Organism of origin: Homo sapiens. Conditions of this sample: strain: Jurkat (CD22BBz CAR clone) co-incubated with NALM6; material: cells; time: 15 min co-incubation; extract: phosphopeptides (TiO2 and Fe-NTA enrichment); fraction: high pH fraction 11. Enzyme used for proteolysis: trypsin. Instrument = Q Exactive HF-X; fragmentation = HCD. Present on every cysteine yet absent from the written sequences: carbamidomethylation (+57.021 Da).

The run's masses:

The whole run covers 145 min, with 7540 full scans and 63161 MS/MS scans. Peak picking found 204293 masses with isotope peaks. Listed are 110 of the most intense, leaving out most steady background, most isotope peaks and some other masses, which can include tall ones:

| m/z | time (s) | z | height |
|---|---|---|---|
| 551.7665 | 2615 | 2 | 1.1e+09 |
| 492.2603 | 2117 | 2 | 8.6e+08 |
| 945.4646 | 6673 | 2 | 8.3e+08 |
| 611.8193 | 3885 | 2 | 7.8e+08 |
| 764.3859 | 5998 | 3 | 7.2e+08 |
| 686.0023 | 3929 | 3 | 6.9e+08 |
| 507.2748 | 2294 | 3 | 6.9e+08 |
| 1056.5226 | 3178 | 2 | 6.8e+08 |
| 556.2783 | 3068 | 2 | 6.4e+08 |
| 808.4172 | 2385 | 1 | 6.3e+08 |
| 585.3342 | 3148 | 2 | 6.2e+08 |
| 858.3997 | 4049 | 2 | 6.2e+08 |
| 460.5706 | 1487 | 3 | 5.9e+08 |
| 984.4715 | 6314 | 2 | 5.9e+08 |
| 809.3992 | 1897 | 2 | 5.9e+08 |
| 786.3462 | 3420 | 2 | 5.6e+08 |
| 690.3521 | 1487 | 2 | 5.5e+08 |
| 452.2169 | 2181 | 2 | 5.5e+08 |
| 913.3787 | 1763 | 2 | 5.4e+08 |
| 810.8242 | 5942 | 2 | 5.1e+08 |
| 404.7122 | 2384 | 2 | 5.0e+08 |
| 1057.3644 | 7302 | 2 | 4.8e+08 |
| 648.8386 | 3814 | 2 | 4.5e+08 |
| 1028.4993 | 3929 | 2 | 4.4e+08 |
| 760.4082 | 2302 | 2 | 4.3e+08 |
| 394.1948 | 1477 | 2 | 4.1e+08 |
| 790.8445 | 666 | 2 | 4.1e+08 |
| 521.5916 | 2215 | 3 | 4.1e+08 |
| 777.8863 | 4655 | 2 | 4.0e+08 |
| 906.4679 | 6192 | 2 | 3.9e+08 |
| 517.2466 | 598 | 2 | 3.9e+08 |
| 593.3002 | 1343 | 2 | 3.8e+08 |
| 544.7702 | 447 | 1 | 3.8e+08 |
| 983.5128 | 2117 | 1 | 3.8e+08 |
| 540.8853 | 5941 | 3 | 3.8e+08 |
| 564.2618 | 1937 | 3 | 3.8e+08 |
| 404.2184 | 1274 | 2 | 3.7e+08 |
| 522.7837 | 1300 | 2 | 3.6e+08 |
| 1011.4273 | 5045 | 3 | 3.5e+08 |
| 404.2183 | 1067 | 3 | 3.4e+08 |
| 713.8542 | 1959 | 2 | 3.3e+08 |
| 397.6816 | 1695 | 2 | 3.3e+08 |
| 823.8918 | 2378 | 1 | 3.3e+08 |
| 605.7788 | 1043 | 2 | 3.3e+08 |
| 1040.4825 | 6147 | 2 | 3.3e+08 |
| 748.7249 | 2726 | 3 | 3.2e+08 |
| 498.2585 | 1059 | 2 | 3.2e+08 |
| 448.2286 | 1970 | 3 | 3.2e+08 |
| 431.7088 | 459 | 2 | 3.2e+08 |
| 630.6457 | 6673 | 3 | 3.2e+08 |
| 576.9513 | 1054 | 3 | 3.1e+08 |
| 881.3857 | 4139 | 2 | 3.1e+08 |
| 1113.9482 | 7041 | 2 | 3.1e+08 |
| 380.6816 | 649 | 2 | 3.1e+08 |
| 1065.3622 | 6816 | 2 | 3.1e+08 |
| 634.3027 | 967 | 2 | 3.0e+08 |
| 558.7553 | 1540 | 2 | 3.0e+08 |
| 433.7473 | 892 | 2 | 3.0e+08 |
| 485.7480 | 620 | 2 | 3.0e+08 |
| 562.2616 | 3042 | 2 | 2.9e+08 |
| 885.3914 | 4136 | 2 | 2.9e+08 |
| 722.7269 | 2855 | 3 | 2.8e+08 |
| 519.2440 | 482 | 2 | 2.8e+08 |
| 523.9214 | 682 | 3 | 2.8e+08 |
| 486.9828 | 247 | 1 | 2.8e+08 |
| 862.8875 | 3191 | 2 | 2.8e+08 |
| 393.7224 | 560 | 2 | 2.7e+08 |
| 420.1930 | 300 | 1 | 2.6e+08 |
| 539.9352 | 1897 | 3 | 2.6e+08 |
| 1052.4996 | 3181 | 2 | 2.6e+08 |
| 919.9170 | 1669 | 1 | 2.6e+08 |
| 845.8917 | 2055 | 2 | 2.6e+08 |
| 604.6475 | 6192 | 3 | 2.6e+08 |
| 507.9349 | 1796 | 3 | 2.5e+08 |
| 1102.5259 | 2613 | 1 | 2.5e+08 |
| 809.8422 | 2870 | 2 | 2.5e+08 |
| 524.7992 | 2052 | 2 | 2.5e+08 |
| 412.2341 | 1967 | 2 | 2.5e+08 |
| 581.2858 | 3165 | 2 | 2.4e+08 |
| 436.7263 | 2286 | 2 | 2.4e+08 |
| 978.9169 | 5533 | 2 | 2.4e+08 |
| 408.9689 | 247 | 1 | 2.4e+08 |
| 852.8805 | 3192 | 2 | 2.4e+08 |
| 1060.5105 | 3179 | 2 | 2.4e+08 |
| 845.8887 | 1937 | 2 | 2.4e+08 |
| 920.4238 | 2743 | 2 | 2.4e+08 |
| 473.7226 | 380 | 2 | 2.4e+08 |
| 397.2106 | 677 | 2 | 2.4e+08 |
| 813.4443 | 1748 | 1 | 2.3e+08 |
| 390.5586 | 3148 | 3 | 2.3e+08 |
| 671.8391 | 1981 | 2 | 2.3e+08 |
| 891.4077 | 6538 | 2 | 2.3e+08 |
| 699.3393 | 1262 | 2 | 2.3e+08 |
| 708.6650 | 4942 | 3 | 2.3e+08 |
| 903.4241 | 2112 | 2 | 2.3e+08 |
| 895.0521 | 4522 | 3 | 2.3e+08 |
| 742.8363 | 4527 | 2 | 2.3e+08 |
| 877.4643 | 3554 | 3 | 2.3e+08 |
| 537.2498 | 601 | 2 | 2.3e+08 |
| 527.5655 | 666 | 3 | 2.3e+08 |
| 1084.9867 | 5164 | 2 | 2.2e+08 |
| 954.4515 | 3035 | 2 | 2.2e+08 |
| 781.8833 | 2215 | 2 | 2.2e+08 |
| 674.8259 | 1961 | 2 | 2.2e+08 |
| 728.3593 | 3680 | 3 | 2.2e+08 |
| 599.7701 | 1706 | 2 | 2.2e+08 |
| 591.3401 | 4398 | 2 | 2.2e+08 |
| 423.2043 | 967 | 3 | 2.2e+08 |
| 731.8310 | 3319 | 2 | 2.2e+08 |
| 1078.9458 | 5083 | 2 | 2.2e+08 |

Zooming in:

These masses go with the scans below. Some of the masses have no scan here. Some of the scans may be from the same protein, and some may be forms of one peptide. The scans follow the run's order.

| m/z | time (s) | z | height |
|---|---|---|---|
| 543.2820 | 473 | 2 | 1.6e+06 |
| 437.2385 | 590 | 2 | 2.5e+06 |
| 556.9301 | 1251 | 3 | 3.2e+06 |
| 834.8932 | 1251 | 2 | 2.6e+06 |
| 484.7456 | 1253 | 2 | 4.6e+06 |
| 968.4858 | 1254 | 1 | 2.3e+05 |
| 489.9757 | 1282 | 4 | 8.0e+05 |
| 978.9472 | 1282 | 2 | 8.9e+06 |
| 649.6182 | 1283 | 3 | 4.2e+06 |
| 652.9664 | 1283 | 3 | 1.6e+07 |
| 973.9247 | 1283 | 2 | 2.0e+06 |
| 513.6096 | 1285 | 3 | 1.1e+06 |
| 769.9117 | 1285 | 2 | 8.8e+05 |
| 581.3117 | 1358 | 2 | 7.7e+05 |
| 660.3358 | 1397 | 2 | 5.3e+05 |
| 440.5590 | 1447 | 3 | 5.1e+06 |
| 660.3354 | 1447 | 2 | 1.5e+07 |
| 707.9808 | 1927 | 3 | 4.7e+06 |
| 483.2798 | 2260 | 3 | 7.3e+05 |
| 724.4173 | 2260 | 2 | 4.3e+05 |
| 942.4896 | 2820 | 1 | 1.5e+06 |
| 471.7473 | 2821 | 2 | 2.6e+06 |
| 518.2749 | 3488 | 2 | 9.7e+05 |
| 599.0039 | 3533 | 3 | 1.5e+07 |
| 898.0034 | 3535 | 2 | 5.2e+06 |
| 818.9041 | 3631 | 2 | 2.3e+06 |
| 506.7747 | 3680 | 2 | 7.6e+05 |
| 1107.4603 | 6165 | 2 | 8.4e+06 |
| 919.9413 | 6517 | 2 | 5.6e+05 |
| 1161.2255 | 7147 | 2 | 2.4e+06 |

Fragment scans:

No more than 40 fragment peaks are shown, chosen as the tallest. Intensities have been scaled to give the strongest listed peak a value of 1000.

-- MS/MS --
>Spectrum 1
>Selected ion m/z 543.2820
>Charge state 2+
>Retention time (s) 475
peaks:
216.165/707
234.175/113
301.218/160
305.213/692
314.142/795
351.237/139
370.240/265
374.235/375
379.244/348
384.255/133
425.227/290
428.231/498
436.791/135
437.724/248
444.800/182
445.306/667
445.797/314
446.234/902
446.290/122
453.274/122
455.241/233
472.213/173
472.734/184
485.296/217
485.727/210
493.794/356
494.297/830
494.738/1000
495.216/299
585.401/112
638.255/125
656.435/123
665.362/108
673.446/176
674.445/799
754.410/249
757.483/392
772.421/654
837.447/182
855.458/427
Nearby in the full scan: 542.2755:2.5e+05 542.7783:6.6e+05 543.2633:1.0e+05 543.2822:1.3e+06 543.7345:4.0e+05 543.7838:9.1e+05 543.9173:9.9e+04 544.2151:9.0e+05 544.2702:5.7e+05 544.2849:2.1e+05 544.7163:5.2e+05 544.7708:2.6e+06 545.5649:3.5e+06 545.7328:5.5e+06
Assignment: K[Label:2H(4)]T[Phospho]PAK[Label:2H(4)]S[Phospho]PGK[Label:2H(4)]
Confidence in the match: 99%
From: Heterochromatin protein 1-binding protein 3 (HP1BP3, Q5SSJ5)
Assigned peaks:
494.30	precursor-H3PO4^2
674.45	y7-H3PO4
314.14	b2
216.17	b2-H3PO4
305.21	y3
772.42	y7
428.23	y8-H3PO4^2
855.46	y8-H3PO4
374.24	y4-H3PO4
754.41	y7-H2O
837.45	b8-H3PO4
472.21	y4
301.22	int(PAK[Label:2H(4)])
384.26	b4-H3PO4

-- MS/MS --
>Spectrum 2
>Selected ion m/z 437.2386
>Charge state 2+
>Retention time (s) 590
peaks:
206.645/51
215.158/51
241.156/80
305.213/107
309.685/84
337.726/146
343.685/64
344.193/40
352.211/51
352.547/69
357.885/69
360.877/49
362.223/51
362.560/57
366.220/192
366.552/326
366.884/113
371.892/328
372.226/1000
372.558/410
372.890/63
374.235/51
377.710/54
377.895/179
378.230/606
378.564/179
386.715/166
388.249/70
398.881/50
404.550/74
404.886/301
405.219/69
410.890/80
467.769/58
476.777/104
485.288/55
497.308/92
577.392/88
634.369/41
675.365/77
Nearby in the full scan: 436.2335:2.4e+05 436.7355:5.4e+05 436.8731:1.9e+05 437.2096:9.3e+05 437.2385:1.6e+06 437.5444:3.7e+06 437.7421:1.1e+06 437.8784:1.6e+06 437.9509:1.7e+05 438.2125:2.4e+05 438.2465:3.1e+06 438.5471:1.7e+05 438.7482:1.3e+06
Assignment: TPAK[Label:2H(4)]S[Phospho]PGK[Label:2H(4)]
Confidence in the match: 85%
From: Heterochromatin protein 1-binding protein 3 (HP1BP3, Q5SSJ5)
Assigned peaks:
386.72	y7^2
337.73	y7-H3PO4^2
305.21	y3
577.39	y6-H3PO4
675.37	y6
388.25	precursor-H3PO4^2
377.71	y7-H2O^2
374.24	y4-H3PO4

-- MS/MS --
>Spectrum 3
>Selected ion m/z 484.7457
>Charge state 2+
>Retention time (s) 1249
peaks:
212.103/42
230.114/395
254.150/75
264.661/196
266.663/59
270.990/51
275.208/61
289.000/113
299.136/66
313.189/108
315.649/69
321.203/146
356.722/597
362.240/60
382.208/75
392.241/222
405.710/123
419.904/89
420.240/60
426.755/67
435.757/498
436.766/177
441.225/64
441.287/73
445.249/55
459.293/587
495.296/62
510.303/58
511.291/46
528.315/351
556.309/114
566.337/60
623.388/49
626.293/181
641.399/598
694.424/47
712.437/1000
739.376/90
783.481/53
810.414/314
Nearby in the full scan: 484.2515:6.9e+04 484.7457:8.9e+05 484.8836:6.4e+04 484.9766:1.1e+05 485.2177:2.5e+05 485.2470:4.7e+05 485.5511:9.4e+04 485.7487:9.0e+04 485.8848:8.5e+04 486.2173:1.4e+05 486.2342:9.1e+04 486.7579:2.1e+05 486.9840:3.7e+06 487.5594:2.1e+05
Assignment: SAALS[Phospho]PSKK
Confidence in the match: 99%
From: Histone H1.10 (H1-10, Q92522)
Assigned peaks:
712.44	y7-H3PO4
641.40	y6-H3PO4
356.72	y7-H3PO4^2
459.29	y4
435.76	precursor-H3PO4^2
230.11	b3
528.32	y5-H3PO4
810.41	y7
392.24	y8-H3PO4^2
264.66	y5-H3PO4^2
626.29	y5
321.20	y6-H3PO4^2
405.71	y7^2
313.19	int(PSK)
739.38	y6
441.29	y4-H2O
441.23	y8^2
275.21	y2
362.24	y3
783.48	y8-H3PO4
212.10	b3-H2O

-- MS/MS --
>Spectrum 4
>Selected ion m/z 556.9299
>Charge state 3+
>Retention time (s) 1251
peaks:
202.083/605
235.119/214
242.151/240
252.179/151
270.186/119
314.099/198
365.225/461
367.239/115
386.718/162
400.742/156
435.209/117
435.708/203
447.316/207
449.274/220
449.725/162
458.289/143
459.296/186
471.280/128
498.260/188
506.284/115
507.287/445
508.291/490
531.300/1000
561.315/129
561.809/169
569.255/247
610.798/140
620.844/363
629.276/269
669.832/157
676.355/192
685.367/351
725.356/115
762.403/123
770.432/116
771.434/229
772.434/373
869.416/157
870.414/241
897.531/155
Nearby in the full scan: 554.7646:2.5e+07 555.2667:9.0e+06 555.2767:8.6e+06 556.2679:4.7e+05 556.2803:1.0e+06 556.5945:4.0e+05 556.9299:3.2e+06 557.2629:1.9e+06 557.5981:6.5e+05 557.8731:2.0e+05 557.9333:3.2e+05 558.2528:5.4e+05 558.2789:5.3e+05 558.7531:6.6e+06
Assignment: SNETQNPHK[Label:2H(4)]PS[Phospho]PSR[Label:13C(6)]
Confidence in the match: 98%
From: DNA-directed primase/polymerase protein (PRIMPOL, Q96LW4)
Assigned peaks:
531.30	y5-H3PO4
202.08	b2
365.23	y3
620.84	y11-H3PO4^2
685.37	y12-H3PO4^2
629.28	y5
449.27	y8-H3PO4^2
235.12	int(PH)
314.10	b3-NH3
498.26	y8^2
669.83	y11^2
400.74	y7-H3PO4^2
897.53	y8-H3PO4
610.80	y10-NH3^2
270.19	int(HK[Label:2H(4)])
367.24	int(PHK[Label:2H(4)])
725.36	y12-H2O^2

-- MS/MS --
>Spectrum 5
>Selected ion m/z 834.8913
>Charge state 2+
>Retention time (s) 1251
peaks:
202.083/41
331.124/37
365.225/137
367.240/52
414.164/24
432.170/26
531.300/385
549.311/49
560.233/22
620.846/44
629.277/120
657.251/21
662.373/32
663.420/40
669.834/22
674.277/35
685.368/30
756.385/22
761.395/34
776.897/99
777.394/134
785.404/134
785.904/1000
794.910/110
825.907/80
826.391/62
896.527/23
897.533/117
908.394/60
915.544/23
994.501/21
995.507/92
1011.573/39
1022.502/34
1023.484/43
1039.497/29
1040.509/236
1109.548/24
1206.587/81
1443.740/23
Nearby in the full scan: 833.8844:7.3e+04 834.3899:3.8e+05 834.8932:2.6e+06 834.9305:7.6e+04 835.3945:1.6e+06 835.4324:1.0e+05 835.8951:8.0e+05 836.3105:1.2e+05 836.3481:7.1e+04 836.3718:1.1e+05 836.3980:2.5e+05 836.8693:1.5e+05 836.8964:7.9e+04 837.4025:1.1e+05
The same neutral mass as scan 4, in a different charge state and at about the same time. The peaks in common include that scan's b2, y3, y5 and y11^2.
Assignment: SNETQNPHK[Label:2H(4)]PS[Phospho]PSR[Label:13C(6)]
Confidence in the match: 99%
From: DNA-directed primase/polymerase protein (PRIMPOL, Q96LW4)
Assigned peaks:
785.90	precursor-H3PO4^2
531.30	y5-H3PO4
1040.51	b9
365.23	y3
629.28	y5
897.53	y8-H3PO4
995.51	y8
1206.59	b11-H3PO4
908.39	b8
367.24	int(PHK[Label:2H(4)])
620.85	y11-H3PO4^2
1023.48	b9-NH3
202.08	b2
663.42	y6-H3PO4
1011.57	y9-H3PO4
331.12	b3
674.28	b6
761.40	y6
1022.50	b9-H2O
685.37	y12-H3PO4^2
432.17	b4
414.16	b4-H2O
1109.55	y9
560.23	b5
669.83	y11^2
657.25	b6-NH3

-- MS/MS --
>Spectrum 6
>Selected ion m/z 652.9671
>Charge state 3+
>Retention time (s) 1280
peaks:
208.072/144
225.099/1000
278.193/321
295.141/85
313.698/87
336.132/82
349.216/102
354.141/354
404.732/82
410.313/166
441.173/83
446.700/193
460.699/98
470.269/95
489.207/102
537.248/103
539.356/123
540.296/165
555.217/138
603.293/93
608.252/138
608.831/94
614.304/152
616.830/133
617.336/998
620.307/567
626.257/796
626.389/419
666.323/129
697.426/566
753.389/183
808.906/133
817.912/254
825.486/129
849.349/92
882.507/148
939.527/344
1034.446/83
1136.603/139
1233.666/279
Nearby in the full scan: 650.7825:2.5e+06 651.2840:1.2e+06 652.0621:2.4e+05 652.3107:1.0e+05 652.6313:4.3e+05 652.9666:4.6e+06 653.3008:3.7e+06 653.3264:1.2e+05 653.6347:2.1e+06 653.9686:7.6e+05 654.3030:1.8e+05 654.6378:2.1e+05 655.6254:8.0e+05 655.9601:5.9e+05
Assignment: SHESNAPGS[Phospho]AGGQASEK[Label:2H(4)]PR[Label:13C(6)]
Confidence in the match: 99%
From: Mitotic deacetylase-associated SANT domain protein (MIDEAS, Q6PJG2)
Assigned peaks:
225.10	b2
617.34	y13-H3PO4^2
626.26	b6
620.31	precursor-H3PO4^3
697.43	y6
626.39	y5
354.14	b3
939.53	y9
278.19	y2
1233.67	y13-H3PO4
817.91	y17-H3PO4^2
753.39	y16-H3PO4^2
410.31	y3
540.30	y11-H3PO4^2
882.51	y8
1136.60	y12-H3PO4
555.22	b5
666.32	y13^2
825.49	y7
539.36	y4
349.22	y6^2
489.21	b11-H3PO4^2
460.70	b10-H3PO4^2
470.27	y9^2
849.35	b9-H3PO4
313.70	y5^2
441.17	b4
404.73	y7-NH3^2
336.13	b3-H2O

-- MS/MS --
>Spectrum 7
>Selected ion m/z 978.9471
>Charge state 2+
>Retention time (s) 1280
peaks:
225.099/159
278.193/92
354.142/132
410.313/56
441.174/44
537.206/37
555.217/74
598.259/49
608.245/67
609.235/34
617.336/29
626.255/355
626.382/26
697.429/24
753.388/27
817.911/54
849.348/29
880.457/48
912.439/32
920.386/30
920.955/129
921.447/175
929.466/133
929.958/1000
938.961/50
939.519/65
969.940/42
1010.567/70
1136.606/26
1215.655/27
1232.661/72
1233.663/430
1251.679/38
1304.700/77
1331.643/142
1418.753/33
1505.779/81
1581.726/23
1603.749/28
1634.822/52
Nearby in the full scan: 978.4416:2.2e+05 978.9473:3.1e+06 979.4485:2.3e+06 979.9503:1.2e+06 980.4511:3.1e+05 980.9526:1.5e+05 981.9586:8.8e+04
The same neutral mass as scan 6, at another charge and at about the same time. Recurring here: that scan's b2, b3, b4, b5, b6, y2, y3 and y6.
Assignment: SHESNAPGS[Phospho]AGGQASEK[Label:2H(4)]PR[Label:13C(6)]
Confidence in the match: 99%
From: Mitotic deacetylase-associated SANT domain protein (MIDEAS, Q6PJG2)
Assigned peaks:
929.96	precursor-H3PO4^2
1233.66	y13-H3PO4
626.26	b6
225.10	b2
1331.64	y13
354.14	b3
278.19	y2
1505.78	y16-H3PO4
1304.70	y14-H3PO4
555.22	b5
1010.57	y10
608.25	b6-H2O
410.31	y3
817.91	y17-H3PO4^2
1634.82	y17-H3PO4
598.26	a6
441.17	b4
969.94	precursor-H2O^2
537.21	b5-H2O
1418.75	y15-H3PO4
920.39	b10-H3PO4
849.35	b9-H3PO4
617.34	y13-H3PO4^2
1603.75	y16
753.39	y16-H3PO4^2
1136.61	y12-H3PO4
697.43	y6
1581.73	b17-H3PO4

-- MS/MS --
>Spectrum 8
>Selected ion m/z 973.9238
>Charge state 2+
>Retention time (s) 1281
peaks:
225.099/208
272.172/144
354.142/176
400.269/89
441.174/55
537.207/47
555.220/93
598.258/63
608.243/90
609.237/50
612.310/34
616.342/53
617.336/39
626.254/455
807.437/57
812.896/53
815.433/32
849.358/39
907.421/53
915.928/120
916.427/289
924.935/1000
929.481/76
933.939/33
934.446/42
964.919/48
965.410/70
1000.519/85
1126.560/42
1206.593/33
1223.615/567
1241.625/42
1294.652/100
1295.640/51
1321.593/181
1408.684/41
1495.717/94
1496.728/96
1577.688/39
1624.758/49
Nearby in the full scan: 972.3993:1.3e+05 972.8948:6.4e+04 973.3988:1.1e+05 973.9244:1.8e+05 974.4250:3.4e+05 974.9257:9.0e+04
Against scan 6, this peptide measures about 10.05 Da lighter. Recurring here: scan 6's b2, b3, b4, b5 and b6. Shifted by that mass: scan 6's y3 to 400.27, y5 to 616.34, y7 to 815.43, y9 to 929.48.
Assignment: SHESNAPGS[Phospho]AGGQASEKPR
Confidence in the match: 99%
From: Mitotic deacetylase-associated SANT domain protein (MIDEAS, Q6PJG2)
Assigned peaks:
924.94	precursor-H3PO4^2
1223.62	y13-H3PO4
626.25	b6
225.10	b2
1321.59	y13
354.14	b3
272.17	y2
1294.65	y14-H3PO4
1496.73	y16-H3PO4 13C
1495.72	y16-H3PO4
555.22	b5
608.24	b6-H2O
400.27	y3
1000.52	y10
929.48	y9
965.41	precursor-NH3^2
598.26	a6
441.17	b4
812.90	y17-H3PO4^2
616.34	y5
1624.76	y17-H3PO4
964.92	precursor-H2O^2
537.21	b5-H2O
1126.56	y12-H3PO4
1408.68	y15-H3PO4
1577.69	b17-H3PO4
849.36	b9-H3PO4
612.31	y13-H3PO4^2
815.43	y7

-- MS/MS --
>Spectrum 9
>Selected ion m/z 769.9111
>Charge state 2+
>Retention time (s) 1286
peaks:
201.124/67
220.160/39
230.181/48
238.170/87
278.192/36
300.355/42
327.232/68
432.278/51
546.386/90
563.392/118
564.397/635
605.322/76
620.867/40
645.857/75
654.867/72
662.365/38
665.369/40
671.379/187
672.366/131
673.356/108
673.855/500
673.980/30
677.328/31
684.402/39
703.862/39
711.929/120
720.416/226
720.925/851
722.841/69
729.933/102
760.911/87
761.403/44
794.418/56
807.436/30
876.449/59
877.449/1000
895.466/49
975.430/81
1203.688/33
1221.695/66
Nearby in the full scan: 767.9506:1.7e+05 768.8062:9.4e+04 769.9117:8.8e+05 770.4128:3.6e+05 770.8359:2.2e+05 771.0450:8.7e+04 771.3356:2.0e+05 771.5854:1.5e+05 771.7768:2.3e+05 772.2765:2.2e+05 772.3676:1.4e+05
Assignment: TVNSTR[Label:13C(6)]ET[Phospho]PPK[Label:2H(4)]SK[Label:2H(4)]
Confidence in the match: 98%
From: Heterochromatin protein 1-binding protein 3 (HP1BP3, Q5SSJ5)
Assigned peaks:
877.45	b8-H3PO4
720.93	precursor-H3PO4^2
564.40	y5
546.39	y5-H2O
760.91	precursor-H2O^2
238.17	y2
975.43	b8
645.86	b12-H3PO4^2
327.23	int(PPK[Label:2H(4)])
201.12	b2
794.42	b7
230.18	int(PK[Label:2H(4)])
761.40	precursor-NH3^2
665.37	b6
620.87	y11-H3PO4^2
220.16	y2-H2O
1203.69	b11-H3PO4

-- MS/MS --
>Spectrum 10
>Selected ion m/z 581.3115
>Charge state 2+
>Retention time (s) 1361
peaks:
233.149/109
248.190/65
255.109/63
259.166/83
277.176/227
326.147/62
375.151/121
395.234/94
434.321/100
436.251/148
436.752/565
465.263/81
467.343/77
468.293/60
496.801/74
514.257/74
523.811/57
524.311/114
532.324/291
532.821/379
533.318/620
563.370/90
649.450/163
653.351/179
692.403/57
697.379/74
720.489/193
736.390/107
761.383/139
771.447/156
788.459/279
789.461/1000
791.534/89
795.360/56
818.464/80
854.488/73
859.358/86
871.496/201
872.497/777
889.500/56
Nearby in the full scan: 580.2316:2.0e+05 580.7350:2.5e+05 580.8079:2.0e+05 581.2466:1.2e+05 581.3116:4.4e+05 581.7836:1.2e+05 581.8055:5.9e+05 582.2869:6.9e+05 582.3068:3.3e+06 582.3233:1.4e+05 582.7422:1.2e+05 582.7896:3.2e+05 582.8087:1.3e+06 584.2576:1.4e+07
Assignment: AGGSAALS[Phospho]PSK[Label:2H(4)]K[Label:2H(4)]
Confidence in the match: 98%
From: Histone H1.10 (H1-10, Q92522)
Assigned peaks:
532.82	precursor-H3PO4^2 13C
532.32	precursor-H3PO4^2
871.50	y8-H2O
720.49	y7-H3PO4
649.45	y6-H3PO4
436.25	y8-H2O^2
791.53	y8-H3PO4
818.46	y7
467.34	y4
496.80	y11-H3PO4^2
255.11	b4-H2O
326.15	b5-H2O
468.29	y10-H3PO4^2
889.50	y8

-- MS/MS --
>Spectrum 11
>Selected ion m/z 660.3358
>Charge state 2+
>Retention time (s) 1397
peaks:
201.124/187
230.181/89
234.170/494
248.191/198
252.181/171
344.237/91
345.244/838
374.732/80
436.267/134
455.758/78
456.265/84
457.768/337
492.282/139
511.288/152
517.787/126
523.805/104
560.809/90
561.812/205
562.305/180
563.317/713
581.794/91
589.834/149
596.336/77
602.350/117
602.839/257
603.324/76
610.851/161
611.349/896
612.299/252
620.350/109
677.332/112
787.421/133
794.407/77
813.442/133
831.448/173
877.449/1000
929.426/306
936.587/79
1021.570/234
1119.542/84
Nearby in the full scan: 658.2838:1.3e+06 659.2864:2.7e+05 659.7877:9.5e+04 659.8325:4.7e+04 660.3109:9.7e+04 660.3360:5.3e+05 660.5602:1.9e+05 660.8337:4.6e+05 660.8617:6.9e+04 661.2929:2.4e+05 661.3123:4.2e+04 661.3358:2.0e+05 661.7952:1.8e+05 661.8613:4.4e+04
Compared with scan 9, this peptide measures about 219.15 Da lighter. The peaks in common include that scan's b2 and b7. Moved by the same mass: that scan's y5 to 345.24 (y3 here).
Assignment: TVNSTR[Label:13C(6)]ET[Phospho]PPK[Label:2H(4)]
Confidence in the match: 75%
From: Heterochromatin protein 1-binding protein 3 (HP1BP3, Q5SSJ5), if the peptide is right
Assigned peaks:
877.45	b8-H3PO4
611.35	precursor-H3PO4^2
345.24	y3
1021.57	y9-H3PO4
248.19	y2
201.12	b2
511.29	y9-H3PO4^2
230.18	y2-H2O
1119.54	y9
794.41	b7

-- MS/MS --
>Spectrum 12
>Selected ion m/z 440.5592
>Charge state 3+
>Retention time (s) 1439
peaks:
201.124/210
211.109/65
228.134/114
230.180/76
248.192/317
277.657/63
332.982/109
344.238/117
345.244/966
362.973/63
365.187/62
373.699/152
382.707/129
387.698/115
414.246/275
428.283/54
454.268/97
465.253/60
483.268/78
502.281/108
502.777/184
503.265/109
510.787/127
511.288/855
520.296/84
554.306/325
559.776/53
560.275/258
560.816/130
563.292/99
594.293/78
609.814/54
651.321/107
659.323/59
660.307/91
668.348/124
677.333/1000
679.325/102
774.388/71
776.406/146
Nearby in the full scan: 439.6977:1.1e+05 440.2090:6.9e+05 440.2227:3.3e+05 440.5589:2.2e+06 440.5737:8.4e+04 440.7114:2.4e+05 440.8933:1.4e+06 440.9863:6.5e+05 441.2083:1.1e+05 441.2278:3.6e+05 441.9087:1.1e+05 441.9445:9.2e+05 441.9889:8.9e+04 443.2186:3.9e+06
Assignment: TVNSTR[Label:13C(6)]ET[Phospho]PPK[Label:2H(4)]
Confidence in the match: 60%
Alternative assignments: TVNS[Phospho]TR[Label:13C(6)]ETPPK[Label:2H(4)] 25%; TVNST[Phospho]R[Label:13C(6)]ETPPK[Label:2H(4)] 10%
These differ only in where the modification sits.
From: Heterochromatin protein 1-binding protein 3 (HP1BP3, Q5SSJ5)
Assigned peaks (best match):
345.24	y3
511.29	y9-H3PO4^2
248.19	y2
560.28	y9^2
201.12	b2
776.41	b7-H2O
454.27	y8-H3PO4^2
230.18	y2-H2O
465.25	int(NSTR[Label:13C(6)])
609.81	y10^2
428.28	y4-H3PO4

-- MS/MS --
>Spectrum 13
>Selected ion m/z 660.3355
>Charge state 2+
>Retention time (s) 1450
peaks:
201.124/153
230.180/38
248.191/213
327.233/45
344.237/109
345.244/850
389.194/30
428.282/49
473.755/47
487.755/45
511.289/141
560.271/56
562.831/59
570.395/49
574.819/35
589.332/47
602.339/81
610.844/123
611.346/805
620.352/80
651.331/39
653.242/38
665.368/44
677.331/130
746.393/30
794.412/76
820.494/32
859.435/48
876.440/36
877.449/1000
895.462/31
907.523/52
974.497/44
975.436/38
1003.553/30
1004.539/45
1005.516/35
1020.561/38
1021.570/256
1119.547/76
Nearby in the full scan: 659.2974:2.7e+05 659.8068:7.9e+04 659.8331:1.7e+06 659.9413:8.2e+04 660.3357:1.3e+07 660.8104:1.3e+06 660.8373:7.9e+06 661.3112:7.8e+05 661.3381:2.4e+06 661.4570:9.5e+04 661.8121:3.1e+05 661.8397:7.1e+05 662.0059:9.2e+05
Against scan 9, this peptide measures about 219.15 Da lighter. Shared peaks include scan 9's b2, b6 and b7. Shifted by that mass: that scan's y5 to 345.24 (y3 here).
Assignment: TVNSTR[Label:13C(6)]ET[Phospho]PPK[Label:2H(4)]
Confidence in the match: 99%
From: Heterochromatin protein 1-binding protein 3 (HP1BP3, Q5SSJ5)
Assigned peaks:
877.45	b8-H3PO4
345.24	y3
611.35	precursor-H3PO4^2
1021.57	y9-H3PO4
248.19	y2
201.12	b2
511.29	y9-H3PO4^2
1119.55	y9
794.41	b7
907.52	y8-H3PO4
428.28	y4-H3PO4
327.23	y3-H2O
487.76	b9-H3PO4^2
665.37	b6
974.50	b9-H3PO4
651.33	precursor-H2O^2
230.18	y2-H2O
820.49	y7-H3PO4
389.19	b7-NH3^2

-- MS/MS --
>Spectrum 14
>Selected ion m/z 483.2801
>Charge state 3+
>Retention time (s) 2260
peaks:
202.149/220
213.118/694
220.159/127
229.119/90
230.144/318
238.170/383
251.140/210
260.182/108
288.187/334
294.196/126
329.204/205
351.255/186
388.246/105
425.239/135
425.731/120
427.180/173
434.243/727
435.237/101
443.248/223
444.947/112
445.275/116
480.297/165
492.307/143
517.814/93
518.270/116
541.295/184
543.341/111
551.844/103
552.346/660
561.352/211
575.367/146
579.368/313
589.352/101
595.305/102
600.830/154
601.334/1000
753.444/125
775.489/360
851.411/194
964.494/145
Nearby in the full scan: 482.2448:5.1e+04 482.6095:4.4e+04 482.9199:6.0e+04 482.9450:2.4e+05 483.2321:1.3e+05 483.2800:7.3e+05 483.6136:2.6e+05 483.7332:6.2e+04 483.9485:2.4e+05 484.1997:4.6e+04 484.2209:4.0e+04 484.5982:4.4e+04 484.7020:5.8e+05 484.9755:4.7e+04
Assignment: NK[Label:2H(4)]PR[Label:13C(6)]S[Phospho]PVVELSK[Label:2H(4)]
Confidence in the match: 99%
From: Beta-adrenergic receptor kinase 1 (GRK2, P25098)
Assigned peaks:
601.33	y10^2
552.35	y10-H3PO4^2
238.17	y2
775.49	y7
288.19	b5-H3PO4^2
230.14	b2-NH3
579.37	y5
561.35	y5-H2O
351.26	y3
427.18	int(PR[Label:13C(6)]S[Phospho])
480.30	y4
575.37	b5-H3PO4
425.24	int(PVVE)
220.16	y2-H2O
260.18	int(PR[Label:13C(6)])
388.25	y7^2
435.24	b7^2
229.12	int(VE)

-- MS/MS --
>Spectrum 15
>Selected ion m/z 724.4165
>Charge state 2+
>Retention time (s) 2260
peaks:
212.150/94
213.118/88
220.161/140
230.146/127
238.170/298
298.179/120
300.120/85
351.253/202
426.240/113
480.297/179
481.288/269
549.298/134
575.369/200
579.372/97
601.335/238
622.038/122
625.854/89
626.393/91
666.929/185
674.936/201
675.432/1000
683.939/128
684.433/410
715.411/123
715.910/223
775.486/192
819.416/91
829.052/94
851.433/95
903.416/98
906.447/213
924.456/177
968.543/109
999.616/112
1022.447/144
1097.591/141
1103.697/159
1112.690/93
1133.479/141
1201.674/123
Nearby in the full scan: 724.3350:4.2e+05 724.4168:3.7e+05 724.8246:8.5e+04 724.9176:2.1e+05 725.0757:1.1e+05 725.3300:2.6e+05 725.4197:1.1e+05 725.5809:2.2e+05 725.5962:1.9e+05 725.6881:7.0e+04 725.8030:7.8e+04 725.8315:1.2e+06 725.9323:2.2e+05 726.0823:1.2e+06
The same neutral mass as scan 14, at another charge and at about the same time. Recurring here: scan 14's y2, y3, y4, y5, y7 and y10^2.
Assignment: NK[Label:2H(4)]PR[Label:13C(6)]S[Phospho]PVVELSK[Label:2H(4)]
Confidence in the match: 99%
From: Beta-adrenergic receptor kinase 1 (GRK2, P25098)
Assigned peaks:
675.43	precursor-H3PO4^2
238.17	y2
601.34	y10^2
715.91	precursor-NH3^2
351.25	y3
575.37	b5-H3PO4
775.49	y7
480.30	y4
924.46	y8-H2O
1103.70	y10-H3PO4
1097.59	b9
220.16	y2-H2O
549.30	b9^2
230.15	b2-NH3
1201.67	y10
715.41	precursor-H2O^2
426.24	b7-H2O^2
999.62	b9-H3PO4
968.54	b8
579.37	y5
1112.69	b10-H3PO4

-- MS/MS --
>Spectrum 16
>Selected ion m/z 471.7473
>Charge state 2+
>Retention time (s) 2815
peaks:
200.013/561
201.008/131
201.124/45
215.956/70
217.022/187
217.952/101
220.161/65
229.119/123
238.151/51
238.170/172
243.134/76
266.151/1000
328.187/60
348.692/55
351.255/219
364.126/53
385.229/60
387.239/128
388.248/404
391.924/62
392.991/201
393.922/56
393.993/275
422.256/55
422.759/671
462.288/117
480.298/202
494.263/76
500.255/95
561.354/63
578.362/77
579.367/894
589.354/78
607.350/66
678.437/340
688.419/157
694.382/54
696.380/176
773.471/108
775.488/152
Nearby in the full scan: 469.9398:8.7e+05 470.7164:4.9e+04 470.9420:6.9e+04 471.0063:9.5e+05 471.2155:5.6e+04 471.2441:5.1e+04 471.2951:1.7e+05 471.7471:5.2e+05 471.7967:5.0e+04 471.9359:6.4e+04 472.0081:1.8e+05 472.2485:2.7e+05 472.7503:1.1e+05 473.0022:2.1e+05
Compared with scan 15, the neutral mass is about 505.34 Da lighter. Shared peaks include scan 15's y2, y3, y4, y5 and y7.
Assignment: S[Phospho]PVVELSK[Label:2H(4)]
Confidence in the match: 99%
From: Beta-adrenergic receptor kinase 1 (GRK2, P25098)
Assigned peaks:
266.15	b3-H3PO4
579.37	y5
422.76	precursor-H3PO4^2
388.25	y7^2
678.44	y6
351.26	y3
480.30	y4
238.17	y2
775.49	y7
229.12	int(VE)
462.29	y4-H2O
243.13	int(EL)
494.26	b5-H3PO4
607.35	b6-H3PO4
220.16	y2-H2O
561.35	y5-H2O
328.19	int(VVE)
694.38	b7-H3PO4
364.13	b3
201.12	int(LS)

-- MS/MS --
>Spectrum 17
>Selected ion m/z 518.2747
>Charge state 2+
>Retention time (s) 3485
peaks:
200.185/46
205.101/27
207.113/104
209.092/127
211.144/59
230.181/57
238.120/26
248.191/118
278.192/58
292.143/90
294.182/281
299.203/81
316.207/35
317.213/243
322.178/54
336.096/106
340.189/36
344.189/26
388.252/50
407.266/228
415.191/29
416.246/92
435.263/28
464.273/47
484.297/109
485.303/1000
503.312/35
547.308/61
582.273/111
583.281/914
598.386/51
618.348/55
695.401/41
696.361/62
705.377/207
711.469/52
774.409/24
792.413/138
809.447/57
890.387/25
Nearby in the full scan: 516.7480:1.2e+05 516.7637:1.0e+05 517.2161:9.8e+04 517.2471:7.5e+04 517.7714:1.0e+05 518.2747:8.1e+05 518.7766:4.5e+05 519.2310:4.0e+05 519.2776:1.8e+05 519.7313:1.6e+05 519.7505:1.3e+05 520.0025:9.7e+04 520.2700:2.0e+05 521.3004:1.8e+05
Assignment: LPELFDSSK
Confidence in the match: 90%
From: Immunoglobulin-binding protein 1 family member C (IGBP1C, A0A1W2PR95)
Assigned peaks:
583.28	y5
292.14	y5^2
696.36	y6
211.14	b2
322.18	b3-H2O
340.19	b3
435.26	b4-H2O

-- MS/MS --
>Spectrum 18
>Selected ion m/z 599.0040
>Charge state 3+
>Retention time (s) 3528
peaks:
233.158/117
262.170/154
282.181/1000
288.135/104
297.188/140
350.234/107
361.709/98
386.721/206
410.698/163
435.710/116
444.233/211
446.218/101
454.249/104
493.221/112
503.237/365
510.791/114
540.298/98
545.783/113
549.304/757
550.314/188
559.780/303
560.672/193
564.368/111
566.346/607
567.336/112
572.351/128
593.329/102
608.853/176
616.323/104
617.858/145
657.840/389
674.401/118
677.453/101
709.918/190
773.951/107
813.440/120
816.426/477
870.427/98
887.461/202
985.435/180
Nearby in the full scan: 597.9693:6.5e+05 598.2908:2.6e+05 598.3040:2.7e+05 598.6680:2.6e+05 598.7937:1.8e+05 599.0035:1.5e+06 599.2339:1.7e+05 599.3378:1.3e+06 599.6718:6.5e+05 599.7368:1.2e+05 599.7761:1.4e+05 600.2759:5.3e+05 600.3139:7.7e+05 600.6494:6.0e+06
Assignment: R[Label:13C(6)]R[Label:13C(6)]AS[Phospho]QEANLLTLAQK[Label:2H(4)]
Confidence in the match: 99%
From: Mitotic deacetylase-associated SANT domain protein (MIDEAS, Q6PJG2)
Assigned peaks:
566.35	precursor-H3PO4^3
657.84	b11-H2O^2
503.24	b8^2
559.78	b9^2
709.92	b13-H3PO4^2
410.70	b6^2
262.17	y2-NH3
617.86	b11-H3PO4^2
297.19	b5-H3PO4^2
674.40	b12-H3PO4^2
233.16	b4-H3PO4^2
510.79	b9-H3PO4^2
567.34	b10-H3PO4^2
564.37	y5
350.23	y3
773.95	b14-H3PO4^2
616.32	b10^2
454.25	b8-H3PO4^2
593.33	precursor-NH3^3
677.45	y6
446.22	b7^2
361.71	b6-H3PO4^2

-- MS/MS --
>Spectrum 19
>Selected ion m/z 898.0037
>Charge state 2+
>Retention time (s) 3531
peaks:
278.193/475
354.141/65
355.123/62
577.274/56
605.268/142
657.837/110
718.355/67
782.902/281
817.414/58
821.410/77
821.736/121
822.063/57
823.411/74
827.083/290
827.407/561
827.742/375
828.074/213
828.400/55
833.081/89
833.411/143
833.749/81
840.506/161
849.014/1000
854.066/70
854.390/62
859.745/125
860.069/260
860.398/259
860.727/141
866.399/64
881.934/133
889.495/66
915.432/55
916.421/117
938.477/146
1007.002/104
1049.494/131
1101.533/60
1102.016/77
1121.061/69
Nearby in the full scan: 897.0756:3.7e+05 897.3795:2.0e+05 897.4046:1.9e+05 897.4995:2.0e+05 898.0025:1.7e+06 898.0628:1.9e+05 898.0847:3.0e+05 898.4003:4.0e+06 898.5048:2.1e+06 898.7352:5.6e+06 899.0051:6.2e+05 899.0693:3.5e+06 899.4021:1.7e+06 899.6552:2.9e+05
Assignment: R[Label:13C(6)]R[Label:13C(6)]AS[Phospho]QEANLLTLAQK[Label:2H(4)]
Confidence in the match: 50%
Alternative assignments: R[Label:13C(6)]R[Label:13C(6)]ASQEANLLT[Phospho]LAQK[Label:2H(4)] 10%
These differ only in where the modification sits.
From: Mitotic deacetylase-associated SANT domain protein (MIDEAS, Q6PJG2), if the peptide is right
Assigned peaks (best match):
849.01	precursor-H3PO4^2
657.84	b11-H2O^2
889.50	precursor-NH3^2
1101.53	b9-NH3

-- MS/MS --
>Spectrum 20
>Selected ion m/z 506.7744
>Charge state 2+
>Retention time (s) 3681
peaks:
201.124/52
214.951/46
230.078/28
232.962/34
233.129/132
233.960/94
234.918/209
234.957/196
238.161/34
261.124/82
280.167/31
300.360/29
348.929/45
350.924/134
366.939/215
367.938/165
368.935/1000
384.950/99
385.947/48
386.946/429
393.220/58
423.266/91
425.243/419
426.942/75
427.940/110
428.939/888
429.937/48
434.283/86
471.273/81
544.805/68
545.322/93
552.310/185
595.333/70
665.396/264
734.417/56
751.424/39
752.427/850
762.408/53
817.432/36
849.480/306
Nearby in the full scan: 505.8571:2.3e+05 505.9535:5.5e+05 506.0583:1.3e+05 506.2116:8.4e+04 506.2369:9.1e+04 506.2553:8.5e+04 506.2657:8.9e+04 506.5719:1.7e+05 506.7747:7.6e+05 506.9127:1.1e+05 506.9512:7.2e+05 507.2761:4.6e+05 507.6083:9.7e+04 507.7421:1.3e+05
Assignment: YPSLELER[Label:13C(6)]
Confidence in the match: 99%
From: Heterochromatin protein 1-binding protein 3 (HP1BP3, Q5SSJ5)
Assigned peaks:
752.43	y6
425.24	y7^2
849.48	y7
665.40	y5
552.31	y4
233.13	a2
423.27	y3
261.12	b2
734.42	y6-H2O

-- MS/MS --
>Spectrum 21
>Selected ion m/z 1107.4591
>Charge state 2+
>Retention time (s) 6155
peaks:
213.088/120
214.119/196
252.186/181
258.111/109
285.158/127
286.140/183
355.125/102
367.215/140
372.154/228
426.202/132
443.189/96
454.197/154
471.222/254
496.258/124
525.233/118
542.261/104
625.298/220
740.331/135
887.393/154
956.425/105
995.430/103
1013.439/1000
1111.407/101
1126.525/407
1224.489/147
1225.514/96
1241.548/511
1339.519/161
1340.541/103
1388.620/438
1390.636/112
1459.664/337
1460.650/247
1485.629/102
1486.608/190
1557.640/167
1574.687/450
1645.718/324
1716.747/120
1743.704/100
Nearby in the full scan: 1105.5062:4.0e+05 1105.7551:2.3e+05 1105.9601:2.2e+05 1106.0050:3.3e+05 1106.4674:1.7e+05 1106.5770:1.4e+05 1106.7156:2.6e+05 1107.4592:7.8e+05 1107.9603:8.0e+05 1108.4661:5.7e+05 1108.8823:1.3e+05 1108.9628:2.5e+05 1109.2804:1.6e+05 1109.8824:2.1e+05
Assignment: GEVNAADAFDIGS[Phospho]FDEEDTK[Label:2H(4)]
Confidence in the match: 99%
From: Beta-adrenergic receptor kinase 1 (GRK2, P25098) (or a close relative)
Assigned peaks:
1013.44	y9-H3PO4
1241.55	y11-H3PO4
1574.69	y14-H3PO4
1388.62	y12-H3PO4
1126.53	y10-H3PO4
1459.66	y13-H3PO4
1645.72	y15-H3PO4
471.22	b5
372.15	int(NAAD)
625.30	y5
214.12	int(VN)
1486.61	y12
286.14	b3
252.19	y2
1557.64	y13
1339.52	y11
454.20	b5-NH3
887.39	y7
1224.49	y10
367.22	y3
740.33	y6
285.16	int(VNA)
496.26	y4
1716.75	y16-H3PO4
525.23	b6-NH3
258.11	int(AAD)
956.43	y8-H3PO4
542.26	b6
1111.41	y9
1743.70	y15

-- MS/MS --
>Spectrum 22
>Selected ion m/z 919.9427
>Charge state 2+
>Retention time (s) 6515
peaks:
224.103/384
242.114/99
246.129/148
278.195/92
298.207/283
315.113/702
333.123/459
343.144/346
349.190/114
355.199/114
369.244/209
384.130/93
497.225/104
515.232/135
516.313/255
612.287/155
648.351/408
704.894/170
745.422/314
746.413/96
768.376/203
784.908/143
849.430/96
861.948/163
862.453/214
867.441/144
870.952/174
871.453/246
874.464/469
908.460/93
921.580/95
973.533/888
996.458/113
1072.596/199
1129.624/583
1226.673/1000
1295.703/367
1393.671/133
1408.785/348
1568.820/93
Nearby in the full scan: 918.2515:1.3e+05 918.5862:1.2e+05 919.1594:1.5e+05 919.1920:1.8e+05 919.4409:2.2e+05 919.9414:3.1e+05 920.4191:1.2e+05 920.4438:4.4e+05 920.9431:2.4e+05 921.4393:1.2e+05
Assignment: ATCIS[Phospho]PGVVETQFAFK[Label:2H(4)]
Confidence in the match: 99%
From: Dehydrogenase/reductase SDR family member 11 (DHRS11, Q6UWP2)
Assigned peaks:
1226.67	y11
973.53	y8
315.11	b3-H2O
1129.62	y10
874.46	y7
333.12	b3
648.35	y12-H3PO4^2
1295.70	y12-H3PO4
1408.79	y13-H3PO4
745.42	y6
298.21	y2
516.31	y4
871.45	precursor-H3PO4^2 13C
369.24	y3
768.38	b8-H3PO4
1072.60	y9
870.95	precursor-H3PO4^2
704.89	y13-H3PO4^2
612.29	b6-H3PO4
867.44	b9-H3PO4
784.91	y14-H3PO4^2
515.23	b5-H3PO4
1393.67	y12
1568.82	y14-H3PO4

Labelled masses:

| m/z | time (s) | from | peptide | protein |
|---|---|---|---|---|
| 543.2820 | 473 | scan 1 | K[Label:2H(4)]T[Phospho]PAK[Label:2H(4)]S[Phospho]PGK[Label:2H(4)] | HP1BP3 |
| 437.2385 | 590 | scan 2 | TPAK[Label:2H(4)]S[Phospho]PGK[Label:2H(4)] | HP1BP3 |
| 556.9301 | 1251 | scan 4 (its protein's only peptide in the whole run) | SNETQNPHK[Label:2H(4)]PS[Phospho]PSR[Label:13C(6)] | PRIMPOL (rests on one peptide) |
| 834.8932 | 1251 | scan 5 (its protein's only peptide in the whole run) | SNETQNPHK[Label:2H(4)]PS[Phospho]PSR[Label:13C(6)] | PRIMPOL (rests on one peptide) |
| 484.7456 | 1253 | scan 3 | SAALS[Phospho]PSKK | H1-10 |
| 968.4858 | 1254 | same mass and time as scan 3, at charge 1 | SAALS[Phospho]PSKK | H1-10 |
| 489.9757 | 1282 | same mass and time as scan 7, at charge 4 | SHESNAPGS[Phospho]AGGQASEK[Label:2H(4)]PR[Label:13C(6)] | MIDEAS |
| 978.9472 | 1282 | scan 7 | SHESNAPGS[Phospho]AGGQASEK[Label:2H(4)]PR[Label:13C(6)] | MIDEAS |
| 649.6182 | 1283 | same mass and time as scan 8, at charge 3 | SHESNAPGS[Phospho]AGGQASEKPR | MIDEAS |
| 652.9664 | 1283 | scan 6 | SHESNAPGS[Phospho]AGGQASEK[Label:2H(4)]PR[Label:13C(6)] | MIDEAS |
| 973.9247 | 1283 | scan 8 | SHESNAPGS[Phospho]AGGQASEKPR | MIDEAS |
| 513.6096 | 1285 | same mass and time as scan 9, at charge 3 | TVNSTR[Label:13C(6)]ET[Phospho]PPK[Label:2H(4)]SK[Label:2H(4)] | HP1BP3 |
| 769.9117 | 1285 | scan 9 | TVNSTR[Label:13C(6)]ET[Phospho]PPK[Label:2H(4)]SK[Label:2H(4)] | HP1BP3 |
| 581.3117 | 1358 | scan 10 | AGGSAALS[Phospho]PSK[Label:2H(4)]K[Label:2H(4)] | H1-10 |
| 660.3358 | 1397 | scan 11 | TVNSTR[Label:13C(6)]ET[Phospho]PPK[Label:2H(4)] (uncertain) | HP1BP3, if the peptide is right |
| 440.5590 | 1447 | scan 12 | TVNSTR[Label:13C(6)]ET[Phospho]PPK[Label:2H(4)] (site uncertain) | HP1BP3 |
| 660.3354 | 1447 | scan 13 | TVNSTR[Label:13C(6)]ET[Phospho]PPK[Label:2H(4)] | HP1BP3 |
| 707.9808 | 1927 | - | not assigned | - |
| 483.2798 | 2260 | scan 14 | NK[Label:2H(4)]PR[Label:13C(6)]S[Phospho]PVVELSK[Label:2H(4)] | GRK2 |
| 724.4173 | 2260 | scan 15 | NK[Label:2H(4)]PR[Label:13C(6)]S[Phospho]PVVELSK[Label:2H(4)] | GRK2 |
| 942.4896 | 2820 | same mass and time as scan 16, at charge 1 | S[Phospho]PVVELSK[Label:2H(4)] | GRK2 |
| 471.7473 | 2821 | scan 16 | S[Phospho]PVVELSK[Label:2H(4)] | GRK2 |
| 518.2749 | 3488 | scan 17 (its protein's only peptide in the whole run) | LPELFDSSK | IGBP1C (rests on one peptide) |
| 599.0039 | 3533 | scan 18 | R[Label:13C(6)]R[Label:13C(6)]AS[Phospho]QEANLLTLAQK[Label:2H(4)] | MIDEAS |
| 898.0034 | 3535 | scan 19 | R[Label:13C(6)]R[Label:13C(6)]AS[Phospho]QEANLLTLAQK[Label:2H(4)] (only a guess) | MIDEAS, if the peptide is right |
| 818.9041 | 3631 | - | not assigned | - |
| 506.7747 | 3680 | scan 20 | YPSLELER[Label:13C(6)] | HP1BP3 |
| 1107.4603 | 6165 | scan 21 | GEVNAADAFDIGS[Phospho]FDEEDTK[Label:2H(4)] | GRK2 (or a close relative) |
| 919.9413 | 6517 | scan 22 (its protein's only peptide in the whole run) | ATCIS[Phospho]PGVVETQFAFK[Label:2H(4)] | DHRS11 (rests on one peptide) |
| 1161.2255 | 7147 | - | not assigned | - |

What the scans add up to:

- Scans 1, 2, 9, 12, 13 and 20: 5 peptides of Heterochromatin protein 1-binding protein 3 (HP1BP3, Q5SSJ5). These scans cover residues 44-56, 191-198 and 460-468 of its 553 residues. Scan 11 may belong here too.
- Scans 3 and 10: 2 peptides of Histone H1.10 (H1-10, Q92522). These scans cover residues 24-35 of its 213 residues.
- Scans 6, 7, 8 and 18: 2 peptides of Mitotic deacetylase-associated SANT domain protein (MIDEAS, Q6PJG2). These scans cover residues 458-472 and 988-1006 of its 1045 residues. Scan 19 may belong here too.
- Scans 14, 15, 16 and 21: 3 peptides of Beta-adrenergic receptor kinase 1 (GRK2, P25098). These scans cover residues 475-494 and 666-677 of its 689 residues. 1 of the peptides could also come from a close relative.